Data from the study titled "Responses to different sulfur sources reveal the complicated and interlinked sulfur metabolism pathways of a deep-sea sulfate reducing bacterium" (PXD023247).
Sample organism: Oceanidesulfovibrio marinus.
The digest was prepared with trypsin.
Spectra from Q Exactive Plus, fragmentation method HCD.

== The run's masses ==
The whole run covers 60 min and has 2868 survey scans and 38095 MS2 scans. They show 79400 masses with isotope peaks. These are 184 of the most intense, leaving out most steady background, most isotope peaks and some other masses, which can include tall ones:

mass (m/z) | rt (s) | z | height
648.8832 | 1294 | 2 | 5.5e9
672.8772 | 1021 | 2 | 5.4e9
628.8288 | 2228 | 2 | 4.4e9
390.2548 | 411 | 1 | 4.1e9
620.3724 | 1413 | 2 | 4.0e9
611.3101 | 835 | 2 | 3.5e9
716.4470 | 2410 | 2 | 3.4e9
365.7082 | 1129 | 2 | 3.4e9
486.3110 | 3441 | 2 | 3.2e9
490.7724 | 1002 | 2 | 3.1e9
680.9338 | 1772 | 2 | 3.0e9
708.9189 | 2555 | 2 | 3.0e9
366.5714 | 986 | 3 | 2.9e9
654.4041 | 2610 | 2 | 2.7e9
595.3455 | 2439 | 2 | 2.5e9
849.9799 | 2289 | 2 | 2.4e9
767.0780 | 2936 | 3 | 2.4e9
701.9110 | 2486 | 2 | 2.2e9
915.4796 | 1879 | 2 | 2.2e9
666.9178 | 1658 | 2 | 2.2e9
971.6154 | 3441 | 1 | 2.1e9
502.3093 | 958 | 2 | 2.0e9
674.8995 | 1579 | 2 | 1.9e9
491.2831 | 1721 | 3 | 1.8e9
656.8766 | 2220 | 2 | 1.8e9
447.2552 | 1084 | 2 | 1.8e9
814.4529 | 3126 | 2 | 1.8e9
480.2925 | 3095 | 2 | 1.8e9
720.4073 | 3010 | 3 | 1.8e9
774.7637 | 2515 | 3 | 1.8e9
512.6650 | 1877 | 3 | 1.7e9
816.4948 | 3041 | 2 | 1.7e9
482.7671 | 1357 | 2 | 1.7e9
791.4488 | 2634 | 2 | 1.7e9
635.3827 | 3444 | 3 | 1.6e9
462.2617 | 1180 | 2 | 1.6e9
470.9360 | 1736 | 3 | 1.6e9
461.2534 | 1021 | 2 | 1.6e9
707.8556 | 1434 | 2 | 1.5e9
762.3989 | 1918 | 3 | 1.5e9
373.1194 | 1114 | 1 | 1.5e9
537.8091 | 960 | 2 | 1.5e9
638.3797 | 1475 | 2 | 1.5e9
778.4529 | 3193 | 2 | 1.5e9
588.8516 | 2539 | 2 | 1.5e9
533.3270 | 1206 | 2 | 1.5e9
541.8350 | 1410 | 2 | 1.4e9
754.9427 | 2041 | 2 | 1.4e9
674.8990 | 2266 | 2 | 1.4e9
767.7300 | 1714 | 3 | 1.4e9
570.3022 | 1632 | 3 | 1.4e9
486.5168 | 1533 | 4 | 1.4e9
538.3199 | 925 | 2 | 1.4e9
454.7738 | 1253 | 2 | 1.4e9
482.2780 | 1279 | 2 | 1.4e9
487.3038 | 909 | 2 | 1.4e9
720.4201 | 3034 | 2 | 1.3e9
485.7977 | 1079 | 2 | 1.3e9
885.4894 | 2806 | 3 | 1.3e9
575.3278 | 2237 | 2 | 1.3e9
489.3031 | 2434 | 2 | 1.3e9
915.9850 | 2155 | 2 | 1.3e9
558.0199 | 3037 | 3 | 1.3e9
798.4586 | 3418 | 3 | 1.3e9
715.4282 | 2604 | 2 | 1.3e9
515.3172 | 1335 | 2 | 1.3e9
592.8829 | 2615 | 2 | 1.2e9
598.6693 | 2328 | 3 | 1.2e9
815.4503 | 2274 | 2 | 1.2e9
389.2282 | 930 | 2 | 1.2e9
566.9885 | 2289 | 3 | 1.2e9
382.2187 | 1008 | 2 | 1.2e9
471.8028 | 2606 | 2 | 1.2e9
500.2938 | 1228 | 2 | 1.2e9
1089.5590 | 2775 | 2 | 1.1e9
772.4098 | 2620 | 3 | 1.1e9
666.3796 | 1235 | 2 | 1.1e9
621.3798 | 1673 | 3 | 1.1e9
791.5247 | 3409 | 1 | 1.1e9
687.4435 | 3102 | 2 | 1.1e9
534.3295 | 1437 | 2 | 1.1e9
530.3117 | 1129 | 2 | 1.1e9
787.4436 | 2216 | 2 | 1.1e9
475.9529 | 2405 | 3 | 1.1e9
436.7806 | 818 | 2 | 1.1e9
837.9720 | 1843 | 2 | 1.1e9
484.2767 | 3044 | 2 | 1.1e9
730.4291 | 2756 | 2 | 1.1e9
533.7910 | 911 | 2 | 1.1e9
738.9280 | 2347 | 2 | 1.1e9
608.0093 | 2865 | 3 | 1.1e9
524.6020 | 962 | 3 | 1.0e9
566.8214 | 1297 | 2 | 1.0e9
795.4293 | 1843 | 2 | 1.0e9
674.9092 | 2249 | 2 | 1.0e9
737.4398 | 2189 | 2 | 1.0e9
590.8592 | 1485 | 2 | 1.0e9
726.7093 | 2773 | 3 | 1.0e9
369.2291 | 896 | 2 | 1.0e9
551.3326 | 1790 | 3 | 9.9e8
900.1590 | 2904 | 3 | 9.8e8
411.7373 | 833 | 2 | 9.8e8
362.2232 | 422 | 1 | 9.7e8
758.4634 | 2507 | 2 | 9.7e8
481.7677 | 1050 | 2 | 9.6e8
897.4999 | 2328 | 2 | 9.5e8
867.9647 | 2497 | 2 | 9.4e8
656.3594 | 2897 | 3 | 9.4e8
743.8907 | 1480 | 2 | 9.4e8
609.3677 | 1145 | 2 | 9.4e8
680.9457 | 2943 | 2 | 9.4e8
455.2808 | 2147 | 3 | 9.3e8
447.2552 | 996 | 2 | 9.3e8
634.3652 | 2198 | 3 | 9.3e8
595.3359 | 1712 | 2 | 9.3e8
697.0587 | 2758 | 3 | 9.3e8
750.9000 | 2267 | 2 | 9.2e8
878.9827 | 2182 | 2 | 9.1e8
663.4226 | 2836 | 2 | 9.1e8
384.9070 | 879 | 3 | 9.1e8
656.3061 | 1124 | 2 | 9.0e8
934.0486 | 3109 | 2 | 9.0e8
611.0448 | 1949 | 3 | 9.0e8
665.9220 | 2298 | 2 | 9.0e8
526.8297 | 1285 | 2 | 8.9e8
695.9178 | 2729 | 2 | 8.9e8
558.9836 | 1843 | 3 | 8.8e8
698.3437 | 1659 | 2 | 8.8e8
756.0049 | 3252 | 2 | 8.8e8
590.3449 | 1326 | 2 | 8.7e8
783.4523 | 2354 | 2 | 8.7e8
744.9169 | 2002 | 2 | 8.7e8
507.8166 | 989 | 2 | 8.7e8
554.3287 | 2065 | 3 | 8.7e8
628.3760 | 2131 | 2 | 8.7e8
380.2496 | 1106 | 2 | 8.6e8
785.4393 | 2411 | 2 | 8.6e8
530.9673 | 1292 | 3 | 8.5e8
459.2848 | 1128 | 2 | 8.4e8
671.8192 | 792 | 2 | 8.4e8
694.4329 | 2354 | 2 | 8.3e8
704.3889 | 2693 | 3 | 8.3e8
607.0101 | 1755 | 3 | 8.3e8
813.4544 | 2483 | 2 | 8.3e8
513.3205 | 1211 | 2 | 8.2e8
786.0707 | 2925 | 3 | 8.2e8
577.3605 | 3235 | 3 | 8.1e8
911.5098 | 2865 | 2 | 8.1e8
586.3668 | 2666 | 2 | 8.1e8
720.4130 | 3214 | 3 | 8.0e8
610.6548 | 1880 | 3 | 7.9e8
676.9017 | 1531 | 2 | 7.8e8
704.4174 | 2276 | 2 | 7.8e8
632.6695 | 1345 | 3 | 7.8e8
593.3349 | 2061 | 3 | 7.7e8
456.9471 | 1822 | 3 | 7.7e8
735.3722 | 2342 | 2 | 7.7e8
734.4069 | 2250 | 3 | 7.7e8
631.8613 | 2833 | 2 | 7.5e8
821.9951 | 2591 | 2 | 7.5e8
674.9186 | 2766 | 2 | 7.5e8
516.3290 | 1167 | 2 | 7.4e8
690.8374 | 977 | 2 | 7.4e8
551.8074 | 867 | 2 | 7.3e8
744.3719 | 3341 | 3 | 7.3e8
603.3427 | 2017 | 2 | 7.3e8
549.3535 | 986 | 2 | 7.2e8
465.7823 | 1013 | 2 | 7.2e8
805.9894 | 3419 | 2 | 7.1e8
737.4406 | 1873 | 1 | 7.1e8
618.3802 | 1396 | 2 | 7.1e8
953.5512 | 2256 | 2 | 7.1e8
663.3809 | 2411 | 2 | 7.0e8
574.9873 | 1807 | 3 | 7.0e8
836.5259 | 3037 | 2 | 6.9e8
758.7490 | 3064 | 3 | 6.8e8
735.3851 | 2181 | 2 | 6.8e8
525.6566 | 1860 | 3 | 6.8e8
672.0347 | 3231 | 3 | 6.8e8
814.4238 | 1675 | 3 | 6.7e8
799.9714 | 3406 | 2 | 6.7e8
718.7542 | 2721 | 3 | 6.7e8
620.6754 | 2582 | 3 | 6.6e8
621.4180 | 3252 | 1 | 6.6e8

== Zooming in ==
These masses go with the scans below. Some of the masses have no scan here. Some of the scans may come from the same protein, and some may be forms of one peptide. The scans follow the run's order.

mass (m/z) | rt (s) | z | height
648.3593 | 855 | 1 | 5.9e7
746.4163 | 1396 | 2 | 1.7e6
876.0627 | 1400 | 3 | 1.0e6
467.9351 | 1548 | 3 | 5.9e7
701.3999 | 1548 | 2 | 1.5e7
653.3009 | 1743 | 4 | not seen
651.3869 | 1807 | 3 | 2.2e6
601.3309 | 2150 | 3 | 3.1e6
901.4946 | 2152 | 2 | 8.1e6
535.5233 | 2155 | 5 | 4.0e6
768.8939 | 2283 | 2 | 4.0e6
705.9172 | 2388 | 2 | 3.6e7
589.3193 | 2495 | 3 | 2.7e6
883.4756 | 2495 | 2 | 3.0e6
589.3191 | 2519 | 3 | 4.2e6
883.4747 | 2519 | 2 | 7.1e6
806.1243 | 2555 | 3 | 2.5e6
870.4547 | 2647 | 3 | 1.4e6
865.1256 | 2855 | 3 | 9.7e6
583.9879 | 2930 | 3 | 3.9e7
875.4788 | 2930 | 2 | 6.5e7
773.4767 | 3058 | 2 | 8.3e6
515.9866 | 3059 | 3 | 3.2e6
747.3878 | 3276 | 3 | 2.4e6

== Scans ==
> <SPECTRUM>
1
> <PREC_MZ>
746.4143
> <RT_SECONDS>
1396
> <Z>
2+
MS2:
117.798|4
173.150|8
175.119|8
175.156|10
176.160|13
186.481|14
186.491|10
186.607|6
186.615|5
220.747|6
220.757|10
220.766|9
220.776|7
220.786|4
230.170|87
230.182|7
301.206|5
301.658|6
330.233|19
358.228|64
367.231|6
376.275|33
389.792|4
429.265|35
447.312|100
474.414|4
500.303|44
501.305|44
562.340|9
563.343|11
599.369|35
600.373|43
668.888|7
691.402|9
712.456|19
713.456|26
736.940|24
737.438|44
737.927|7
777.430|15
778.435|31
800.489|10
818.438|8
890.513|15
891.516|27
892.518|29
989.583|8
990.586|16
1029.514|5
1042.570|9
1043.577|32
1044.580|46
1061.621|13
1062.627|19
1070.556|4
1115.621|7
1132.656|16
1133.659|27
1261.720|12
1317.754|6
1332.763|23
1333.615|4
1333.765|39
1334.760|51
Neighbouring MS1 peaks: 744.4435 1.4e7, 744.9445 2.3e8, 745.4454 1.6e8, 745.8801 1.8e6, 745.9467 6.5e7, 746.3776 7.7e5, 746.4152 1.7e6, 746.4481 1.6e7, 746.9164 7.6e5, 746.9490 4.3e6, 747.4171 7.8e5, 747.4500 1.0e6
Best candidate: no reliable match
Seems to contain ions of: [+229.1629]-QAAVLSQDAK[+229.1629], charge 2, m/z 744.94; its peaks: y1 376.275, b2 429.265, y2 447.312, b3 500.303, y3 562.340, b4 599.369, b5 712.456, y5 777.430, y6 890.513, y7 989.583, b8 1042.570

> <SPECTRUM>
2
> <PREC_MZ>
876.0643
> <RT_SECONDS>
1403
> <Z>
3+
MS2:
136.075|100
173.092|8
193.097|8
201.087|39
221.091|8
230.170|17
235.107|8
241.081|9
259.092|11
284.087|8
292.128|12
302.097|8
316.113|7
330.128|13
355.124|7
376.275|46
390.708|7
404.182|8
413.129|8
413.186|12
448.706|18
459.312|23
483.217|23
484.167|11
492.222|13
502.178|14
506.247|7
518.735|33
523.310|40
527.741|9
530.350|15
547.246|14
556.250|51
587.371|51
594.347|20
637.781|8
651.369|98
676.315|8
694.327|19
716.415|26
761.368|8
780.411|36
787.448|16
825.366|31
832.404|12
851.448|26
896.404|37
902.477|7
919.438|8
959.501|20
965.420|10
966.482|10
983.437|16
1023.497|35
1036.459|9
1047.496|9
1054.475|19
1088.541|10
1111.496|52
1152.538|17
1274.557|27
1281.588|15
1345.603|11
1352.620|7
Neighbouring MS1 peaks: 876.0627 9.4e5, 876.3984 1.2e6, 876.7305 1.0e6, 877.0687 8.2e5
Best candidate: [+229.1629]-M[+15.9949]ESTMASAGYAEEGDAEGAM[+15.9949]K[+229.1629]
Certainty: 0.99
Peak identities:
136.075: immonium Y
173.092: int(AE-CO)
193.097: int(GY-CO)
201.087: int(AE)
221.091: int(GY)
230.170: cleaved tag
235.107: int(YA)
241.081: int(EE-H2O)
259.092: int(EE)
284.087: int(EGD-H2O)
292.128: int(AGY)
302.097: int(EGD)
316.113: int(EEG)
330.128: int(AEE)
376.275: y1
390.708: y5²⁺
459.312: y2-CH4SO
506.247: b2
523.310: y2
530.350: y3-CH4SO
587.371: y4-CH4SO
594.347: y3
651.369: y4
676.315: b4-H2O
694.327: b4
716.415: y5-CH4SO
761.368: b5-CH4SO
780.411: y5
787.448: y6-CH4SO
825.366: b5
832.404: b6-CH4SO
851.448: y6
896.404: b6
902.477: y7-CH4SO
919.438: b7-CH4SO
959.501: y8-CH4SO
965.420: b7-H2O
966.482: y7
983.437: b7
1023.497: y8
1036.459: b8-H2O
1047.496: b9-CH4SO
1054.475: b8
1088.541: y9-CH4SO
1111.496: b9
1152.538: y9
1274.557: b10
1281.588: y10
1345.603: b11
1352.620: y11

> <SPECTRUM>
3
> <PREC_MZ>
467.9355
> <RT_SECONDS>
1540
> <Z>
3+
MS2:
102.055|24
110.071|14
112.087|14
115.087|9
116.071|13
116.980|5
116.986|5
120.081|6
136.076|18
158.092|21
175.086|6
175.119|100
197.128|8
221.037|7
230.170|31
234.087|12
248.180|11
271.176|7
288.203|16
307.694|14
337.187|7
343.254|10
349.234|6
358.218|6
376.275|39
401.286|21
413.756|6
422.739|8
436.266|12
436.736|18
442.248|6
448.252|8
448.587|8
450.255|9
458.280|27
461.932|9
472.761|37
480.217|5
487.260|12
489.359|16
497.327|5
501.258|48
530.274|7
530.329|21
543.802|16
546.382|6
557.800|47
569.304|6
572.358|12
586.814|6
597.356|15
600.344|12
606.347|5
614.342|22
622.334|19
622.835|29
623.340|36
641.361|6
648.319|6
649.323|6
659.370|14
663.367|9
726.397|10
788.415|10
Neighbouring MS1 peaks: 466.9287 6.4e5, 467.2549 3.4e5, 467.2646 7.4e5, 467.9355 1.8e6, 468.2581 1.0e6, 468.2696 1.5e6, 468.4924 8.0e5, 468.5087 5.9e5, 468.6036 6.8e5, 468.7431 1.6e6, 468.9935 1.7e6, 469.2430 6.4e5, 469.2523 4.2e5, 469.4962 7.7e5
Best candidate: [+229.1629]-IDREEELLR
Certainty: 0.99
Peak identities:
102.055: immonium E
112.087: immonium R-NH3
158.092: y1-NH3
175.119: y1
230.170: cleaved tag
271.176: y2-NH3
288.203: y2
307.694: b3²⁺
343.254: b1
401.286: y3
436.736: b5²⁺
458.280: b2
461.932: precursor-H2O³⁺
472.761: y7²⁺
501.258: b6²⁺
530.274: y8²⁺
530.329: y4
557.800: b7²⁺
597.356: b3-NH3
614.342: b8²⁺
641.361: y5-H2O
659.370: y5
726.397: b4-NH3
788.415: y6

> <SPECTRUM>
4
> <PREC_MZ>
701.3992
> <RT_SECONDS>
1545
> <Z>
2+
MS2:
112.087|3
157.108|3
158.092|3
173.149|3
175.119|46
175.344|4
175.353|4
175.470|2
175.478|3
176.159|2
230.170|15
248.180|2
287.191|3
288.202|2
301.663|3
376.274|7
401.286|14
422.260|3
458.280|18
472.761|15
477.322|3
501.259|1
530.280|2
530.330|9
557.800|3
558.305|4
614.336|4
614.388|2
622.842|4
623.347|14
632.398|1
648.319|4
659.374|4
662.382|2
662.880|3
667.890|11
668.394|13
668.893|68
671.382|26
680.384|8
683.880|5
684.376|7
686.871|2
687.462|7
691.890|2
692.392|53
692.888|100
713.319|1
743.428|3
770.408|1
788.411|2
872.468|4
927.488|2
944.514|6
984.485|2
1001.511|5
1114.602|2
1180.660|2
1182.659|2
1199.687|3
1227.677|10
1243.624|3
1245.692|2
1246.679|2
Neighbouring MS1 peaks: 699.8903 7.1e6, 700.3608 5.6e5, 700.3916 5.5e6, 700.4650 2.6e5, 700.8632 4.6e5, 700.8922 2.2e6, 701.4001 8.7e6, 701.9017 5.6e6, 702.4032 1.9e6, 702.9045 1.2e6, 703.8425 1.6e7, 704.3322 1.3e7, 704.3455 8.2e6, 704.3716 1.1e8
Same neutral mass as scan 3, at another charge and at about the same time. The peaks in common include that scan's y1, y2, y3, y4, y5, y6, y7²⁺ and y8²⁺.
Best candidate: [+229.1629]-IDREEELLR
Certainty: 0.99
Peak identities:
112.087: immonium R-NH3
157.108: y1-H2O
158.092: y1-NH3
175.119: y1
230.170: cleaved tag
288.202: y2
401.286: y3
458.280: b2
472.761: y7²⁺
501.259: b6²⁺
530.280: y8²⁺
530.330: y4
557.800: b7²⁺
614.336: b8²⁺
614.388: b3
659.374: y5
692.392: precursor-H2O²⁺
692.888: precursor-NH3²⁺
743.428: b4
770.408: y6-H2O
788.411: y6
872.468: b5
927.488: y7-NH3
944.514: y7
984.485: b6-NH3
1001.511: b6
1114.602: b7
1199.687: a8
1227.677: b8

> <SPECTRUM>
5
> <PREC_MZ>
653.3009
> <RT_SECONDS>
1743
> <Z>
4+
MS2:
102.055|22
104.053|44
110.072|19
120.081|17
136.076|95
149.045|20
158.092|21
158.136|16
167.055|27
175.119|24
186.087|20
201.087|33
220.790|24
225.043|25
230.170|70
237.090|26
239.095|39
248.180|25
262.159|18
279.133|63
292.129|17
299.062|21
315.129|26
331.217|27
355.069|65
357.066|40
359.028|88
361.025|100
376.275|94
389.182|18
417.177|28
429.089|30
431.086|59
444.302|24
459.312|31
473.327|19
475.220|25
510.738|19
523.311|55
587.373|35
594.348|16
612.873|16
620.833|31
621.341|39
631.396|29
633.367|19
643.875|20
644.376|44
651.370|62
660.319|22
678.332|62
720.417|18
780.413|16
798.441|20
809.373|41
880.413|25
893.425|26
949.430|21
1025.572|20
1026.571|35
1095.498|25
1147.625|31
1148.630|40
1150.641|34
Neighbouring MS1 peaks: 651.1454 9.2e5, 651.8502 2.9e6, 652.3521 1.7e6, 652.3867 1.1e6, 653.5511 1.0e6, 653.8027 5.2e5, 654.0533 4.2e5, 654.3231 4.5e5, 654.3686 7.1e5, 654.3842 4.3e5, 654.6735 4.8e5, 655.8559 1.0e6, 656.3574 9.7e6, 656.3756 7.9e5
Relative to scan 2, this peptide measures about 16.00 Da lighter. Recurring here: scan 2's y1, y2, y3, y4 and y5. Moved by the same mass: scan 2's b4 to 678.332, b5 to 809.373, b6 to 880.413, b9 to 1095.498.
Best candidate: [+229.1629]-MESTMASAGYAEEGDAEGAM[+15.9949]K[+229.1629]
Certainty: 0.90
Peak identities:
102.055: immonium E
104.053: immonium M
136.076: immonium Y
230.170: cleaved tag
262.159: y2²⁺
292.129: int(AGY)
376.275: y1
459.312: y2-CH4SO
523.311: y2
587.373: y4-CH4SO
594.348: y3
651.370: y4
660.319: b4-H2O
678.332: b4
780.413: y5
809.373: b5
880.413: b6
949.430: b7-H2O
1095.498: b9

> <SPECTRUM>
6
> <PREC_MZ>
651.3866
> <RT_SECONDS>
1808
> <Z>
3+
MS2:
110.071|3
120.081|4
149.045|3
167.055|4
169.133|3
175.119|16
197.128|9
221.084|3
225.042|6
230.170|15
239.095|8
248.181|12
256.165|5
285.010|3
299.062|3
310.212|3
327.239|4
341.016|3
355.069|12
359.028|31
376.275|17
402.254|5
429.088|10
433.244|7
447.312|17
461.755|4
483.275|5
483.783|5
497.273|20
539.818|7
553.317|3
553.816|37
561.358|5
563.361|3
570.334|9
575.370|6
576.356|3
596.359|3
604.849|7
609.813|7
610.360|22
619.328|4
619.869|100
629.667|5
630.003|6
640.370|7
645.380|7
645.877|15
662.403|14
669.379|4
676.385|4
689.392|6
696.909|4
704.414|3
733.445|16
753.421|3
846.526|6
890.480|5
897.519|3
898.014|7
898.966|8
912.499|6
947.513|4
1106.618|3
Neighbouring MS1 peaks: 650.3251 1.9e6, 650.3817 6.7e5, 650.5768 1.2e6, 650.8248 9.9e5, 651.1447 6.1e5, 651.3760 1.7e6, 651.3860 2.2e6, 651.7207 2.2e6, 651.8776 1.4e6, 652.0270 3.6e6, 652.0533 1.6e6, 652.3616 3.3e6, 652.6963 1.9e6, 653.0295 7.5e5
Best candidate: no reliable match

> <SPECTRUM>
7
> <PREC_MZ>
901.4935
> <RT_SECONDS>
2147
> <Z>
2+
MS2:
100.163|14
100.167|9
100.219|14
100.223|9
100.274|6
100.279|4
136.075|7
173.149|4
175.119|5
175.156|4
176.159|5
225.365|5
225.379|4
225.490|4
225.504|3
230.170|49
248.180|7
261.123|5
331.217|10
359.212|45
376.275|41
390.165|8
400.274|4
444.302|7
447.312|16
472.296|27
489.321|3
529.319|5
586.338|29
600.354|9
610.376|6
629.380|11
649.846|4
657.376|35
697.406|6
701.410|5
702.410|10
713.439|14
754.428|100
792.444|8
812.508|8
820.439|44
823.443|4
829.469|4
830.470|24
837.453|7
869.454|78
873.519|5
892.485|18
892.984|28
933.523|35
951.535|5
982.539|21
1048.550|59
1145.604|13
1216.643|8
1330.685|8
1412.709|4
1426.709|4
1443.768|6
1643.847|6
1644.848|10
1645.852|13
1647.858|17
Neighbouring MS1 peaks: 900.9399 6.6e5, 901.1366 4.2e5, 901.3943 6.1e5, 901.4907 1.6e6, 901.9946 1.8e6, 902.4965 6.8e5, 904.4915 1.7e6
Best candidate: [+229.1629]-ELNAYIN[+0.9840]GSYAK[+229.1629]
Certainty: 0.99
Peak identities:
136.075: immonium Y
230.170: cleaved tag
331.217: a1
359.212: b1
376.275: y1
444.302: a2
447.312: y2
472.296: b2
586.338: b3
610.376: y3
629.380: a4
657.376: b4
697.406: y4
754.428: y5
792.444: a5
820.439: b5
869.454: y6
892.485: precursor-H2O²⁺
892.984: precursor-NH3²⁺
933.523: b6
982.539: y7
1048.550: b7
1145.604: y8
1216.643: y9
1330.685: y10
1426.709: b11
1443.768: y11

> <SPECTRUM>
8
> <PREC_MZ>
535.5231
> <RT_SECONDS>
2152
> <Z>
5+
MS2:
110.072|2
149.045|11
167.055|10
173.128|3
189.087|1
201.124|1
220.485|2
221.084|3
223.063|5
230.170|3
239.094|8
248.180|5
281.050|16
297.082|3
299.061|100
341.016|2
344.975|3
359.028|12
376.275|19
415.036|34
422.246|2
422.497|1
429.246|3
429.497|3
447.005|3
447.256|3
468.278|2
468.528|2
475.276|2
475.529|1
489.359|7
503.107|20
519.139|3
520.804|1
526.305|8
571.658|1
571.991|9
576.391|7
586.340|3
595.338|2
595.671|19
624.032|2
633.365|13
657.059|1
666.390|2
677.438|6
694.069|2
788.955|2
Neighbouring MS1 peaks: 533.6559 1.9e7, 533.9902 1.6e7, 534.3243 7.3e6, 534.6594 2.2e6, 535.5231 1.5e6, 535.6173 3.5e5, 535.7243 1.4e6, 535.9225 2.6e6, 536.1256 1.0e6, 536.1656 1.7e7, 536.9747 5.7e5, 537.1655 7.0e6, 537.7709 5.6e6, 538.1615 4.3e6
Best candidate: not identified

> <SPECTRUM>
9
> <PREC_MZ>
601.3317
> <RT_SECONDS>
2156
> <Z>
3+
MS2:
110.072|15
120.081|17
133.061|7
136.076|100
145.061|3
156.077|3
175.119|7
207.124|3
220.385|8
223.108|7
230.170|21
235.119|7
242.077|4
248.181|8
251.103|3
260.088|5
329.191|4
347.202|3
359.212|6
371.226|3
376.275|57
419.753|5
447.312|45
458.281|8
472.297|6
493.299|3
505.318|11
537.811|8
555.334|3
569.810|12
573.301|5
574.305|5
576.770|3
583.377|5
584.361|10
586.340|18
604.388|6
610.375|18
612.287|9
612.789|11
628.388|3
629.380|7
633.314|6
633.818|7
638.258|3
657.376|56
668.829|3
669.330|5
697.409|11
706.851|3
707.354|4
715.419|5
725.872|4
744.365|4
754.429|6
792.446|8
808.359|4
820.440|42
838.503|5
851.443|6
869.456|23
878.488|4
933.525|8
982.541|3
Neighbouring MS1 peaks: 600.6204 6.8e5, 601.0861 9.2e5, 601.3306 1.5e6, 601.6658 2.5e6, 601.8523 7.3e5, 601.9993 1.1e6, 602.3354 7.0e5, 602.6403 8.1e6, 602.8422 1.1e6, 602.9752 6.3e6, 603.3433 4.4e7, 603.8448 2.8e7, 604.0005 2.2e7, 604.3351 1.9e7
Same neutral mass as scan 7, at another charge and at about the same time. The peaks in common include that scan's b6, y1, y2, y3, y4, y5, y6 and y7.
Best candidate: [+229.1629]-ELNAYIN[+0.9840]GSYAK[+229.1629]
Certainty: 0.99
Peak identities:
136.076: immonium Y
145.061: int(GS)
223.108: int(SY-CO)
230.170: cleaved tag
242.077: int(N[+0.9840]GS-H2O)
251.103: int(SY)
260.088: int(N[+0.9840]GS)
359.212: b1
376.275: y1
447.312: y2
472.297: b2
573.301: y8²⁺
586.340: b3
610.375: y3
629.380: a4
657.376: b4
697.409: y4
754.429: y5
792.446: a5
820.440: b5
851.443: y6-H2O
869.456: y6
933.525: b6
982.541: y7

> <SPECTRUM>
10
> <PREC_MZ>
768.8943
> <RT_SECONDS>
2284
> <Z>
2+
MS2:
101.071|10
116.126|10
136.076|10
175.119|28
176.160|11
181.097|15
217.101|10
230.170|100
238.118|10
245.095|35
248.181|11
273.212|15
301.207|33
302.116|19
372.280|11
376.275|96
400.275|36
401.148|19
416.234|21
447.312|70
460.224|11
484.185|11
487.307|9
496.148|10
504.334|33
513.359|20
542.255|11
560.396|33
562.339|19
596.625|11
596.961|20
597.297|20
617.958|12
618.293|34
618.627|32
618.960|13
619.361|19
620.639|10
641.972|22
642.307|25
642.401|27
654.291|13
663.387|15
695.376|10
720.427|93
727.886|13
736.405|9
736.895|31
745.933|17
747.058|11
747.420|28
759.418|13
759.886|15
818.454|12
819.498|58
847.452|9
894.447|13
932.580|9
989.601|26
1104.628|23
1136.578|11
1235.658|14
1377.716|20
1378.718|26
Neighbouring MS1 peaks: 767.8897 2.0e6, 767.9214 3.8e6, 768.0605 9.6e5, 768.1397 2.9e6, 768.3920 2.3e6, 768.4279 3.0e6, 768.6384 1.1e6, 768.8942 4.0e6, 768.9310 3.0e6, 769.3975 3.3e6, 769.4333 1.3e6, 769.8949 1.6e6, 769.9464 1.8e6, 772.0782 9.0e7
Best candidate: M[+15.9949]PGMDGLVC[+57.0215]IAK[+229.1629]
Certainty: 0.98
Peak identities:
181.097: b2-CH4SO
217.101: a2
230.170: cleaved tag
238.118: b3-CH4SO
245.095: b2
302.116: b3
376.275: y1
401.148: int(PGMD)
447.312: y2
484.185: b5-CH4SO
560.396: y3
654.291: b7-CH4SO
695.376: y11²⁺
720.427: y4
736.895: precursor-CH4SO²⁺
759.886: precursor-H2O²⁺
819.498: y5
932.580: y6
989.601: y7
1104.628: y8
1235.658: y9

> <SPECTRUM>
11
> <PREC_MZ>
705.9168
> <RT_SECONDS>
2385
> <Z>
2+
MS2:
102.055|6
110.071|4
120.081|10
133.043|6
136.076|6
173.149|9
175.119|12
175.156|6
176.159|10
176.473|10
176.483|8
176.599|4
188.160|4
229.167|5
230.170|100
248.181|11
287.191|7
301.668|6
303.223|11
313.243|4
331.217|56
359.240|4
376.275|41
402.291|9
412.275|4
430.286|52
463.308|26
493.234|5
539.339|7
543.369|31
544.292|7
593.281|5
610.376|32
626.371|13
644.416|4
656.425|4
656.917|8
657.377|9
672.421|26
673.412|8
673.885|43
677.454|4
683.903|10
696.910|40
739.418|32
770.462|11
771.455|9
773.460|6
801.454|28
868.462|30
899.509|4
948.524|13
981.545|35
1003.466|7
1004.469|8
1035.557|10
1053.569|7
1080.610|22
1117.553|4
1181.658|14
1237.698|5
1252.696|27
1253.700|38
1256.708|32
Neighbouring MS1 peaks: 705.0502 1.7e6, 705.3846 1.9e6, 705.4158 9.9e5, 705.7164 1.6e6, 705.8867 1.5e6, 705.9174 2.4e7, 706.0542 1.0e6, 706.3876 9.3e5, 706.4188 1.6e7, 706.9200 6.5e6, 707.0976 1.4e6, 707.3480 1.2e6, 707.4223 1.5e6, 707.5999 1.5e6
Best candidate: [+229.1629]-TVLEEFSK[+229.1629]
Certainty: 0.99
Peak identities:
102.055: immonium E
120.081: immonium F
230.170: cleaved tag
303.223: a1
331.217: b1
376.275: y1
402.291: a2
412.275: b2-H2O
430.286: b2
463.308: y2
543.369: b3
610.376: y3
696.910: precursor-H2O²⁺
739.418: y4
773.460: a5
801.454: b5
868.462: y5
948.524: b6
981.545: y6
1035.557: b7
1080.610: y7

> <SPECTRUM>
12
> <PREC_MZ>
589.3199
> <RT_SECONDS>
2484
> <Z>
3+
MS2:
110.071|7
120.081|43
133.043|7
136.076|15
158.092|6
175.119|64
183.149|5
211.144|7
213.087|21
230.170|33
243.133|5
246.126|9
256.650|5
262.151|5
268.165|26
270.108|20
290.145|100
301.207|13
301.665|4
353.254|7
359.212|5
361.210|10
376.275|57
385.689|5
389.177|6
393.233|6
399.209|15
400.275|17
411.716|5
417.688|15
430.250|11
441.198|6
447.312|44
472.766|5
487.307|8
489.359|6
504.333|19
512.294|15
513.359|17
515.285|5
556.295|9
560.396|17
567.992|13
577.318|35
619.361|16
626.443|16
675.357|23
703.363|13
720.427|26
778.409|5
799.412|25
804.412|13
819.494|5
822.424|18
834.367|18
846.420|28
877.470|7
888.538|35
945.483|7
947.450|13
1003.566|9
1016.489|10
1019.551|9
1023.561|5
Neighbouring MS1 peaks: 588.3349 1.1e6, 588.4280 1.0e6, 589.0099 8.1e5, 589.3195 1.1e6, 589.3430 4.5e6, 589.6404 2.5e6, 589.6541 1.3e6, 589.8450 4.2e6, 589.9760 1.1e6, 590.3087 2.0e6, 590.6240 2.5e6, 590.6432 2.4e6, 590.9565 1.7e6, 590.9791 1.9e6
Compared with scan 10, this peptide measures about 229.16 Da heavier. The peaks in common include scan 10's y1, y2, y3, y4 and y5.
Best candidate: [+229.1629]-MPGM[+15.9949]DGLVC[+57.0215]IAK[+229.1629]
Certainty: 0.99
Peak identities:
133.043: immonium C(cam)
230.170: cleaved tag
361.210: b1
376.275: y1
447.312: y2
515.285: b3
560.396: y3
720.427: y4
819.494: y5
834.367: b6
947.450: b7
Likely co-fragmented peptide: [+229.1629]-EAFPGDVFYLHSR, charge 3, m/z 589.64; its peaks: y1 175.119, y2 262.151, y3 399.209, b2 430.250, y4 512.294, b3 577.318, y5 675.357, y6 822.424, b6 846.420, b7 945.483

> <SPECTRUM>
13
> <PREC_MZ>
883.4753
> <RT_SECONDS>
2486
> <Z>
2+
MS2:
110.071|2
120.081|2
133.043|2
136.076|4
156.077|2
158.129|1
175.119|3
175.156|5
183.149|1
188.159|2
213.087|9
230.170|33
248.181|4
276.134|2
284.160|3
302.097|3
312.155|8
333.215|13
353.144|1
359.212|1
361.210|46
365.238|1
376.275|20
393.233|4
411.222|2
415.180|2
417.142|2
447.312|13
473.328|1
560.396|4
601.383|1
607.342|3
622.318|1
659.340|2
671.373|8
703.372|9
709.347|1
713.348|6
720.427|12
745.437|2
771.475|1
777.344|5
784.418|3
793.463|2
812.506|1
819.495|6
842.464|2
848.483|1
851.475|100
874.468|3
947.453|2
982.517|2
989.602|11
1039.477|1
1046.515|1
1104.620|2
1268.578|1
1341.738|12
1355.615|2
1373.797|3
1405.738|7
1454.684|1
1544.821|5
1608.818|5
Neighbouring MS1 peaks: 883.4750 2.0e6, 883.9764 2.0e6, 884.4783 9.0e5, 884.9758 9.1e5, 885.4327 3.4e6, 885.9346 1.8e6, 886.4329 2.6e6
The same neutral mass as scan 12, at another charge and at about the same time. Recurring here: that scan's b1, b7, y1, y2, y3, y4 and y5.
Best candidate: [+229.1629]-MPGM[+15.9949]DGLVC[+57.0215]IAK[+229.1629]
Certainty: 0.99
Peak identities:
133.043: immonium C(cam)
230.170: cleaved tag
333.215: a1
361.210: b1
376.275: y1
417.142: int(PGM[+15.9949]D)
447.312: y2
560.396: y3
671.373: y11-CH4SO²⁺
703.372: y11²⁺
713.348: b5-CH4SO
720.427: y4
777.344: b5
819.495: y5
851.475: precursor-CH4SO²⁺
874.468: precursor-H2O²⁺
947.453: b7
982.517: b8-CH4SO
989.602: y7
1046.515: b8
1104.620: y8
1341.738: y11-CH4SO
1405.738: y11

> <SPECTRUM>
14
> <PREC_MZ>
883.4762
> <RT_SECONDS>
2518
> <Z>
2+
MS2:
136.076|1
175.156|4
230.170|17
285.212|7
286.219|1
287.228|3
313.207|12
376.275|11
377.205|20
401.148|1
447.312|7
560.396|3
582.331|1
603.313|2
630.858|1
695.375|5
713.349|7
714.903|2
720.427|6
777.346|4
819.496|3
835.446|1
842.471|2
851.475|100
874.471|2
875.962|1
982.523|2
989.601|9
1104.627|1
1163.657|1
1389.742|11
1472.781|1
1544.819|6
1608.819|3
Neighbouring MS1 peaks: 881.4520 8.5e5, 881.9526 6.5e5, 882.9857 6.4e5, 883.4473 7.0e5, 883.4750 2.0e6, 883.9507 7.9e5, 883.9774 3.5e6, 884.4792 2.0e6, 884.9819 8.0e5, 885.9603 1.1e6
The same neutral mass as scan 12, at another charge. A modification may sit on another residue here, which would move the fragments between the two sites. Shared peaks include scan 12's y1, y2, y3, y4 and y5.
Best candidate: [+229.1629]-M[+15.9949]PGMDGLVC[+57.0215]IAK[+229.1629]
Certainty: 0.99
Peak identities:
230.170: cleaved tag
376.275: y1
377.205: b1
401.148: int(PGMD)
447.312: y2
560.396: y3
695.375: y11²⁺
713.349: b5-CH4SO
720.427: y4
777.346: b5
819.496: y5
851.475: precursor-CH4SO²⁺
874.471: precursor-H2O²⁺
982.523: b8-CH4SO
989.601: y7
1104.627: y8
1389.742: y11

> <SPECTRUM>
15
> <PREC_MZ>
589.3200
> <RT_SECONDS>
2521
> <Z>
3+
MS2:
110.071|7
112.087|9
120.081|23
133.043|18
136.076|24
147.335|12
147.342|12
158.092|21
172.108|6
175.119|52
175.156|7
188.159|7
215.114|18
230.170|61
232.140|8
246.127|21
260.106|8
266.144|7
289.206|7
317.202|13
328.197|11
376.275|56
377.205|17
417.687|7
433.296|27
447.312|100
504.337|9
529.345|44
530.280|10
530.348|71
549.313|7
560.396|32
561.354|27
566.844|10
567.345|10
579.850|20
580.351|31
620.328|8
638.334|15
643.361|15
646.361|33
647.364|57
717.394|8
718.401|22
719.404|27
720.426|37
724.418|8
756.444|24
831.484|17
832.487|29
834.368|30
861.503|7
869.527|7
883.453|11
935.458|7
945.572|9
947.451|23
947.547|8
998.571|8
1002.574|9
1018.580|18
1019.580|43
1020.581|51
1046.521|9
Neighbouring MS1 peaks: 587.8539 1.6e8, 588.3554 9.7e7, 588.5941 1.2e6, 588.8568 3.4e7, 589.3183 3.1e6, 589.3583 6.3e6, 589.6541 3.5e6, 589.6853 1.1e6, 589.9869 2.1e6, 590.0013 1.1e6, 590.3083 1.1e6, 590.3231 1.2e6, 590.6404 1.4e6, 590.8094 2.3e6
Same precursor as scan 12. A modification may sit on another residue here, which would move the fragments between the two sites. The peaks in common include scan 12's b6, b7, y1, y2, y3 and y4.
Best candidate: [+229.1629]-M[+15.9949]PGMDGLVC[+57.0215]IAK[+229.1629]
Certainty: 0.98
Peak identities:
133.043: immonium C(cam)
230.170: cleaved tag
376.275: y1
377.205: b1
447.312: y2
560.396: y3
638.334: y10-NH3²⁺
720.426: y4
834.368: b6
883.453: b7-CH4SO
947.451: b7
1046.521: b8

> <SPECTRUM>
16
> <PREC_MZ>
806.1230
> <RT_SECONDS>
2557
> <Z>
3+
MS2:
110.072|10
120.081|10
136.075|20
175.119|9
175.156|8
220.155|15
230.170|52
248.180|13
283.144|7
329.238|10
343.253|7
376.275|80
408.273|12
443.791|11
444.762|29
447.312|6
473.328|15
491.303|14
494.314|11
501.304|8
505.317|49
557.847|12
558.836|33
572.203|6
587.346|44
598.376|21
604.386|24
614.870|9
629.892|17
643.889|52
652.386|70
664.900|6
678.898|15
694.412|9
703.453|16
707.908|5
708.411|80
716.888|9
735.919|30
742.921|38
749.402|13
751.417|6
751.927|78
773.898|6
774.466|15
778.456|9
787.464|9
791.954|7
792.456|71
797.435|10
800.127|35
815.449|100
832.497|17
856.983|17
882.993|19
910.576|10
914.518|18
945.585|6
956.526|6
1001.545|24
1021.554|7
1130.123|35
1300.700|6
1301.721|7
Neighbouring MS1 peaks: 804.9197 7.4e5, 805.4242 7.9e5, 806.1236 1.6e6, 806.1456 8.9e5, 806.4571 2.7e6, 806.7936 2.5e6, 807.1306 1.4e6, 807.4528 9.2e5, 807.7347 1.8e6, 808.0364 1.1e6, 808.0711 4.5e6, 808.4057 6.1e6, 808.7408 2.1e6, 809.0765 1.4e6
Best candidate: [+229.1629]-VK[+229.1629]EATEGLESVYFEK[+229.1629]
Certainty: 0.99
Peak identities:
120.081: immonium F
136.075: immonium Y
230.170: cleaved tag
329.238: b1
376.275: y1
408.273: b3²⁺
443.791: b4²⁺
494.314: b5²⁺
505.317: y2
558.836: b6²⁺
587.346: b7²⁺
643.889: b8²⁺
652.386: y3
708.411: b9²⁺
742.921: b10-H2O²⁺
751.927: b10²⁺
792.456: b11-H2O²⁺
797.435: y4-H2O
800.127: precursor-H2O³⁺
815.449: y4
882.993: b12²⁺
914.518: y5
956.526: b13²⁺
1001.545: y6
1300.700: y9
Likely co-fragmented peptide: [+229.1629]-K[+229.1629]GEDIINQNLEVLDK[+229.1629], charge 3, m/z 805.81; its peaks: y2 491.303, y3 604.386, y4 703.453, y5 832.497, y6 945.585, y9 1301.721

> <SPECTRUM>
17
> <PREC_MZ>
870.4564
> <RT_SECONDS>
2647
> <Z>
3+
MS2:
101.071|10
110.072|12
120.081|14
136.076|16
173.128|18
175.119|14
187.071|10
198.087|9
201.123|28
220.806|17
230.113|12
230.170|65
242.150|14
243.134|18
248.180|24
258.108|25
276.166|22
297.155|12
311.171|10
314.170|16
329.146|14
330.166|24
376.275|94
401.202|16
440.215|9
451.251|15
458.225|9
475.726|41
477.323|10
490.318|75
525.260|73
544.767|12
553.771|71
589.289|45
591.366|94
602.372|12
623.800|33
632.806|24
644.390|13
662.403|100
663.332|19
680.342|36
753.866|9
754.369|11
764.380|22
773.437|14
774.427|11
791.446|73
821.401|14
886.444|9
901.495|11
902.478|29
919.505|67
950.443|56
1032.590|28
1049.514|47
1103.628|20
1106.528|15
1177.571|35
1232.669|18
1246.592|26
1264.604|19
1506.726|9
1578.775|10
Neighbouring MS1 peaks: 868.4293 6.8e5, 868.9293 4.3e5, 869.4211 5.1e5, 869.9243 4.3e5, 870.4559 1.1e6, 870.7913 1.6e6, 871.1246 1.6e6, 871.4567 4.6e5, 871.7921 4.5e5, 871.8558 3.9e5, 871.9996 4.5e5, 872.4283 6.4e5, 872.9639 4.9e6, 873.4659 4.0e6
Best candidate: [+229.1629]-TM[+15.9949]NATGEVGASIEAIQEATNK[+229.1629]
Certainty: 0.99
Peak identities:
101.071: immonium Q
173.128: int(SI-CO)
187.071: int(GE)
201.123: int(SI)
230.113: int(ATG)
230.170: cleaved tag
242.150: int(IQ)
243.134: int(IE)
258.108: int(QE)
314.170: int(IEA)
329.146: int(QEA)
330.166: int(SIE)
376.275: y1
401.202: int(ASIE)
451.251: y6-H2O²⁺
490.318: y2
591.366: y3
644.390: y4-H2O
662.403: y4
663.332: b4
764.380: b5
773.437: y5-H2O
791.446: y5
821.401: b6
886.444: b7-CH4SO
901.495: y6-H2O
902.478: y6-NH3
919.505: y6
950.443: b7
1032.590: y7
1049.514: b8
1103.628: y8
1106.528: b9
1177.571: b10
1232.669: y9
1246.592: b11-H2O
1264.604: b11
1506.726: b13

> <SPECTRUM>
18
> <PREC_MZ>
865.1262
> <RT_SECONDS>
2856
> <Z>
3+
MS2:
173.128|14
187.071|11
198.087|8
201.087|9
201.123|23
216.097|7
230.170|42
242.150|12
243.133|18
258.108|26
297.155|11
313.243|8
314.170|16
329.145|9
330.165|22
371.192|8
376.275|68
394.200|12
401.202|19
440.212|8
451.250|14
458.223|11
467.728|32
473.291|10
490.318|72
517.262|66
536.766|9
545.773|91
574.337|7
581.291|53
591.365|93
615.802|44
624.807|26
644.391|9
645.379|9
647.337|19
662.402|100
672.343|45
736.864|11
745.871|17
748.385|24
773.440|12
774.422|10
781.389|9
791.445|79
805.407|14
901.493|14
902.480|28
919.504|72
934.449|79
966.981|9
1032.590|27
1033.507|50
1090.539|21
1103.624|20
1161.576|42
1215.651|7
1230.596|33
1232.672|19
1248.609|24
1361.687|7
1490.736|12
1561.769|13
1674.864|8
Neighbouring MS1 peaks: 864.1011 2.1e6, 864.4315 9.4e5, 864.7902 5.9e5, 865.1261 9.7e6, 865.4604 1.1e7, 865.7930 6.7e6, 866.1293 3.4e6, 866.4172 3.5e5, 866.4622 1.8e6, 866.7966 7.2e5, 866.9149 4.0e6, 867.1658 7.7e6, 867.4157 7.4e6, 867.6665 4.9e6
Relative to scan 17, the neutral mass is about 15.99 Da lighter. The peaks in common include scan 17's y2, y3, y4, y5, y6, y7, y8 and y9. Shifted by that mass: scan 17's b4 to 647.337, b5 to 748.385, b6 to 805.407, b7 to 934.449, b8 to 1033.507.
Best candidate: [+229.1629]-TMNATGEVGASIEAIQEATNK[+229.1629]
Certainty: 0.99
Peak identities:
173.128: int(SI-CO)
187.071: int(GE)
198.087: int(TN-H2O)
201.087: int(EA)
201.123: int(SI)
216.097: int(TN)
230.170: cleaved tag
242.150: int(IQ)
243.133: int(IE)
258.108: int(QE)
314.170: int(IEA)
329.145: int(QEA)
330.165: int(SIE)
371.192: int(IQE)
376.275: y1
401.202: int(ASIE)
451.250: y6-H2O²⁺
473.291: y2-NH3
490.318: y2
574.337: y3-NH3
591.365: y3
644.391: y4-H2O
645.379: y4-NH3
647.337: b4
662.402: y4
748.385: b5
773.440: y5-H2O
774.422: y5-NH3
791.445: y5
805.407: b6
901.493: y6-H2O
902.480: y6-NH3
919.504: y6
934.449: b7
1032.590: y7
1033.507: b8
1090.539: b9
1103.624: y8
1161.576: b10
1215.651: y9-NH3
1230.596: b11-H2O
1232.672: y9
1248.609: b11
1361.687: b12
1490.736: b13
1561.769: b14
1674.864: b15

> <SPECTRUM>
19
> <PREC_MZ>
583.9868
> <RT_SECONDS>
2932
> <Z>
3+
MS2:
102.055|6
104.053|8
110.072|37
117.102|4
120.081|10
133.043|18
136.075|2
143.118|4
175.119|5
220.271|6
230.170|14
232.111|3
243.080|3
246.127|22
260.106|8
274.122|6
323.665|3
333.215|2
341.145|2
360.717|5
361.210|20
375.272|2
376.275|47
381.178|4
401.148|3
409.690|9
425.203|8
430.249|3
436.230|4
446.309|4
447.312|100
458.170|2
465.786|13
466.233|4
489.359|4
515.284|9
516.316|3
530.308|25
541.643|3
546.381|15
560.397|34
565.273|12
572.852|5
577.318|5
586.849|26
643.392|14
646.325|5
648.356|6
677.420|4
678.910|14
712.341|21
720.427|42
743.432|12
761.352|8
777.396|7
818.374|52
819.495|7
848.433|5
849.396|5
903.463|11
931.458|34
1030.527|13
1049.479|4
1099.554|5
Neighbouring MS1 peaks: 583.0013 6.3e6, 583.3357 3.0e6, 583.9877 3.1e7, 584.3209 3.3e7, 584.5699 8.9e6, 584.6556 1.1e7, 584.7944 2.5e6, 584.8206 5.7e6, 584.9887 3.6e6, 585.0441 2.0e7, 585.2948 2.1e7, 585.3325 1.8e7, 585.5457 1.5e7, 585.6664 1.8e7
Relative to scan 13, the neutral mass is about 16.00 Da lighter. Shared peaks include scan 13's b1, y1, y2, y3, y4 and y5. Shifted by that mass: scan 13's b5 to 761.352, b7 to 931.458, b8 to 1030.527.
Best candidate: [+229.1629]-MPGMDGLVC[+57.0215]IAK[+229.1629]
Certainty: 0.99
Peak identities:
104.053: immonium M
133.043: immonium C(cam)
230.170: cleaved tag
232.111: int(VC[+57.0215]-CO)
246.127: int(C[+57.0215]I-CO)
260.106: int(VC[+57.0215])
274.122: int(C[+57.0215]I)
333.215: a1
360.717: y4²⁺
361.210: b1
376.275: y1
401.148: int(PGMD)
447.312: y2
458.170: int(PGMDG)
515.284: b3
560.397: y3
646.325: b4
720.427: y4
761.352: b5
818.374: b6
819.495: y5
903.463: a7
931.458: b7
1030.527: b8

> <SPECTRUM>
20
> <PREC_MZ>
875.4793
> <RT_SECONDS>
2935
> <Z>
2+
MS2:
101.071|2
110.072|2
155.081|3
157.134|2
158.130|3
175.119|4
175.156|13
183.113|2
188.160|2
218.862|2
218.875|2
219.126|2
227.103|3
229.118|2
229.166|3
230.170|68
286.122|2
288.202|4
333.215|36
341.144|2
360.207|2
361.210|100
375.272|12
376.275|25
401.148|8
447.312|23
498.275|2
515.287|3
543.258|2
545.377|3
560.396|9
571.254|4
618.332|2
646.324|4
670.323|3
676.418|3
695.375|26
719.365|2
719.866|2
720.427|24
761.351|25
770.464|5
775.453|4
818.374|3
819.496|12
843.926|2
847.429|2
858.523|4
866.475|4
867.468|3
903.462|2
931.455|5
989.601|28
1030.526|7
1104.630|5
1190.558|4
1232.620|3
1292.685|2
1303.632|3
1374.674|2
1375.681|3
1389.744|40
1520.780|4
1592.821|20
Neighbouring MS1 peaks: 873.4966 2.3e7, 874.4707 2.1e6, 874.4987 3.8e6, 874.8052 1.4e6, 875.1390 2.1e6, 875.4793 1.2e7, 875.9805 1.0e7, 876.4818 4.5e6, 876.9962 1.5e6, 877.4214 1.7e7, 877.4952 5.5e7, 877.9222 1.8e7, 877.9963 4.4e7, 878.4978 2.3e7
The same neutral mass as scan 19, in a different charge state and at about the same time. Recurring here: that scan's b6, b7, b8, y1, y2, y3, y4 and y5.
Best candidate: [+229.1629]-MPGMDGLVC[+57.0215]IAK[+229.1629]
Certainty: 0.99
Peak identities:
155.081: int(PG)
230.170: cleaved tag
286.122: int(PGM)
333.215: a1
361.210: b1
376.275: y1
401.148: int(PGMD)
447.312: y2
515.287: b3
560.396: y3
571.254: int(PGMDGL)
618.332: y9²⁺
646.324: b4
695.375: y11²⁺
720.427: y4
761.351: b5
818.374: b6
819.496: y5
866.475: precursor-H2O²⁺
903.462: a7
931.455: b7
989.601: y7
1030.526: b8
1104.630: y8
1190.558: b9
1292.685: y10
1303.632: b10
1374.674: b11
1375.681: b11+i
1389.744: y11

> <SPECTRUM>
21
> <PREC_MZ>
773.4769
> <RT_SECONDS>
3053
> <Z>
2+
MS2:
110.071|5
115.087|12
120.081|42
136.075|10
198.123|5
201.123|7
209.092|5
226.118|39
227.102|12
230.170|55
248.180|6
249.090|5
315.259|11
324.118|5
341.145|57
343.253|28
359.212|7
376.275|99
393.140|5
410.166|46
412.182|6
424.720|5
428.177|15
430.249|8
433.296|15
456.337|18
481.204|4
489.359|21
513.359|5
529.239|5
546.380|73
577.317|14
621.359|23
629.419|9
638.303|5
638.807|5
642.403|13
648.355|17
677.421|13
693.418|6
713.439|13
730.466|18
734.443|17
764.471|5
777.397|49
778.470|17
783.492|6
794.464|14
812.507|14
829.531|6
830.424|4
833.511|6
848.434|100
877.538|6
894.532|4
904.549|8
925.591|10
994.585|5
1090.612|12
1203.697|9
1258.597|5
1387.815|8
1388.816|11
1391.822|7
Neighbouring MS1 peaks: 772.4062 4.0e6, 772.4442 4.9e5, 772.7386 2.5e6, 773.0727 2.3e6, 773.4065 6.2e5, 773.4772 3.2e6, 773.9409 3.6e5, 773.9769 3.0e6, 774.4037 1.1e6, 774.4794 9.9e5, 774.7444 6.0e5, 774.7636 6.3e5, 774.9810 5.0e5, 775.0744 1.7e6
Best candidate: [+229.1629]-LLGEAVLGMGK[+229.1629]
Certainty: 0.99
Peak identities:
230.170: cleaved tag
315.259: a1
343.253: b1
359.212: y5-NH3²⁺
376.275: y1
433.296: y2
456.337: b2
513.359: b3
621.359: y4
642.403: b4
713.439: b5
734.443: y5
764.471: precursor-H2O²⁺
812.507: b6
833.511: y6
904.549: y7
925.591: b7
1090.612: y9
1203.697: y10
Likely co-fragmented peptide: [+229.1629]-EAFAEAPQDSFVTM[+15.9949]GIK[+229.1629], charge 3, m/z 772.41; its peaks: b2 430.249, y2 489.359, y3 546.380, b3 577.317, b4 648.355, y4 693.418, b5 777.397, y5 794.464, b6 848.434

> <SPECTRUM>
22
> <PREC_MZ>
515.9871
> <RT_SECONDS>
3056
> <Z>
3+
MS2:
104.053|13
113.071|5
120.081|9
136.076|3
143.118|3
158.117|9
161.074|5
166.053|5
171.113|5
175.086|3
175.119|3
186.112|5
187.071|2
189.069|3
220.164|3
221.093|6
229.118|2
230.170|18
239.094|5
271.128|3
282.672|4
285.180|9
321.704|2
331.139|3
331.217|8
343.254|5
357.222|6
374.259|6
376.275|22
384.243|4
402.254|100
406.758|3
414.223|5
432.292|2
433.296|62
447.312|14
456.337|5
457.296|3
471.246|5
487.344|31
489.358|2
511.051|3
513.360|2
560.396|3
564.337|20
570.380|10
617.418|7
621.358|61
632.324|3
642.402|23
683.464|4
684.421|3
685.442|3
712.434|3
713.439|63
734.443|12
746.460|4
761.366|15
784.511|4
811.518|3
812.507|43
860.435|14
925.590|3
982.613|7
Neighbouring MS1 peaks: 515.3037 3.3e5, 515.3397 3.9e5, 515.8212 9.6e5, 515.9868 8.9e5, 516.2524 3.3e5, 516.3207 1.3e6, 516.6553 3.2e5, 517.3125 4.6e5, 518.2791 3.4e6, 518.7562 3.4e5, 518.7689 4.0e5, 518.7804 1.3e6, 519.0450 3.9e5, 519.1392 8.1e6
Same neutral mass as scan 21, at another charge and at about the same time. The peaks in common include that scan's b4, b5, b6, b7, y1, y2, y4 and y5.
Best candidate: [+229.1629]-LLGEAVLGMGK[+229.1629]
Certainty: 0.99
Peak identities:
104.053: immonium M
143.118: int(LG-CO)
161.074: int(GM-CO)
171.113: int(LG)
187.071: int(GE)
189.069: int(GM)
230.170: cleaved tag
282.672: y3²⁺
343.254: b1
376.275: y1
433.296: y2
456.337: b2
513.360: b3
564.337: y3
621.358: y4
642.402: b4
685.442: a5
713.439: b5
734.443: y5
784.511: a6
812.507: b6
925.590: b7
982.613: b8

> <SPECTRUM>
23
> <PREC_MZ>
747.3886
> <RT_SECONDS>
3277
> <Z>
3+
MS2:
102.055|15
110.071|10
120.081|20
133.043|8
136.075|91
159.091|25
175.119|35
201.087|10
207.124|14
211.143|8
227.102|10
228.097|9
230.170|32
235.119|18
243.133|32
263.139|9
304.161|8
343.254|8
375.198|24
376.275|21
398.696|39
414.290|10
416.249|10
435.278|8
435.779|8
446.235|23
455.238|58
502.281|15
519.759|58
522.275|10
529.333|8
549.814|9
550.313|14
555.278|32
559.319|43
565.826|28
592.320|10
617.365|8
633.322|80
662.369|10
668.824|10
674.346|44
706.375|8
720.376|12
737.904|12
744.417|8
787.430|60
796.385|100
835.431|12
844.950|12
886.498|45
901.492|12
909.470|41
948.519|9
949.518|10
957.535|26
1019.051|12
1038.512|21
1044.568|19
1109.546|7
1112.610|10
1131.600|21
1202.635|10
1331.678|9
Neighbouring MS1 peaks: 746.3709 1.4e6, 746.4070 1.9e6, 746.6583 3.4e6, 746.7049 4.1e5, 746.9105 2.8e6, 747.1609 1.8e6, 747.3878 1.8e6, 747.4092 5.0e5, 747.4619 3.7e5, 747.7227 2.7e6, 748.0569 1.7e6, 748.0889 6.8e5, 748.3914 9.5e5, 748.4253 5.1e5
Best candidate: [+229.1629]-ASNMYIEASSAVLDLAAER
Certainty: 0.99
Peak identities:
102.055: immonium E
136.075: immonium Y
175.119: y1
201.087: int(EA)
230.170: cleaved tag
243.133: int(IE)
304.161: y2
375.198: y3
446.235: y4
502.281: b3
559.319: y5
633.322: b4
674.346: y6
787.430: y7
796.385: b5
886.498: y8
909.470: b6
957.535: y9
1038.512: b7
1044.568: y10
1109.546: b8
1131.600: y11
1202.635: y12
1331.678: y13

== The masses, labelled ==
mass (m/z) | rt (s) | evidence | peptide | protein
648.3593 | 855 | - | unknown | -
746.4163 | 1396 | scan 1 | unknown | -
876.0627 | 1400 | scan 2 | [+229.1629]-M[+15.9949]ESTMASAGYAEEGDAEGAM[+15.9949]K[+229.1629] | Response regulatory domain-containing protein (A0A6P1ZCV0)
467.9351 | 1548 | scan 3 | [+229.1629]-IDREEELLR | Uncharacterized protein (A0ABX6NEL9)
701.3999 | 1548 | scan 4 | [+229.1629]-IDREEELLR | Uncharacterized protein (A0ABX6NEL9)
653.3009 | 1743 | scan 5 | [+229.1629]-MESTMASAGYAEEGDAEGAM[+15.9949]K[+229.1629] | Response regulatory domain-containing protein (A0A6P1ZCV0)
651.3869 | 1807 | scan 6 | unknown | -
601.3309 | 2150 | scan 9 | [+229.1629]-ELNAYIN[+0.9840]GSYAK[+229.1629] | Uncharacterized protein (A0ABX6NEL9)
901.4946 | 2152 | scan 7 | [+229.1629]-ELNAYIN[+0.9840]GSYAK[+229.1629] | Uncharacterized protein (A0ABX6NEL9)
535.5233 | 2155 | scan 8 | unknown | -
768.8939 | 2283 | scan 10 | M[+15.9949]PGMDGLVC[+57.0215]IAK[+229.1629] | Response regulatory domain-containing protein (A0A6P1ZCV0)
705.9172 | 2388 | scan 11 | [+229.1629]-TVLEEFSK[+229.1629] | Uncharacterized protein (A0ABX6NEL9)
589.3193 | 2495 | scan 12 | [+229.1629]-MPGM[+15.9949]DGLVC[+57.0215]IAK[+229.1629] | Response regulatory domain-containing protein (A0A6P1ZCV0)
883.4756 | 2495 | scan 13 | [+229.1629]-MPGM[+15.9949]DGLVC[+57.0215]IAK[+229.1629] | Response regulatory domain-containing protein (A0A6P1ZCV0)
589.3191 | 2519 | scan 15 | [+229.1629]-M[+15.9949]PGMDGLVC[+57.0215]IAK[+229.1629] | Response regulatory domain-containing protein (A0A6P1ZCV0)
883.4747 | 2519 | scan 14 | [+229.1629]-M[+15.9949]PGMDGLVC[+57.0215]IAK[+229.1629] | Response regulatory domain-containing protein (A0A6P1ZCV0)
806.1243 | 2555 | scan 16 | [+229.1629]-VK[+229.1629]EATEGLESVYFEK[+229.1629] | Response regulatory domain-containing protein (A0A6P1ZCV0)
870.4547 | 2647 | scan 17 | [+229.1629]-TM[+15.9949]NATGEVGASIEAIQEATNK[+229.1629] | PAS domain-containing protein (A0ABX6NBV5)
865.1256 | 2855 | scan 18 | [+229.1629]-TMNATGEVGASIEAIQEATNK[+229.1629] | PAS domain-containing protein (A0ABX6NBV5)
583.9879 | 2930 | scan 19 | [+229.1629]-MPGMDGLVC[+57.0215]IAK[+229.1629] | Response regulatory domain-containing protein (A0A6P1ZCV0)
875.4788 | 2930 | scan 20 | [+229.1629]-MPGMDGLVC[+57.0215]IAK[+229.1629] | Response regulatory domain-containing protein (A0A6P1ZCV0)
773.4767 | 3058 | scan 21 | [+229.1629]-LLGEAVLGMGK[+229.1629] | PAS domain-containing protein (A0ABX6NBV5)
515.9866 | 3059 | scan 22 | [+229.1629]-LLGEAVLGMGK[+229.1629] | PAS domain-containing protein (A0ABX6NBV5)
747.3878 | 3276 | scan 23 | [+229.1629]-ASNMYIEASSAVLDLAAER | PAS domain-containing protein (A0ABX6NBV5)

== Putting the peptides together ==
- Scans 2, 5, 10, 12, 13, 14, 15, 16, 19 and 20: 3 peptides of Response regulatory domain-containing protein (DQK91_19360, A0A6P1ZCV0). These scans cover residues 58-69, 90-104 and 121-141 of its 151 residues.
- Scans 3, 4, 7, 9 and 11: 3 peptides of Uncharacterized protein (E8L03_06880, A0ABX6NEL9). These scans cover residues 2-9, 30-38 and 124-135 of its 260 residues.
- Scans 17, 18, 21, 22 and 23: 3 peptides of PAS domain-containing protein (E8L03_03635, A0ABX6NBV5). These scans cover residues 116-126, 241-259 and 699-719 of its 820 residues.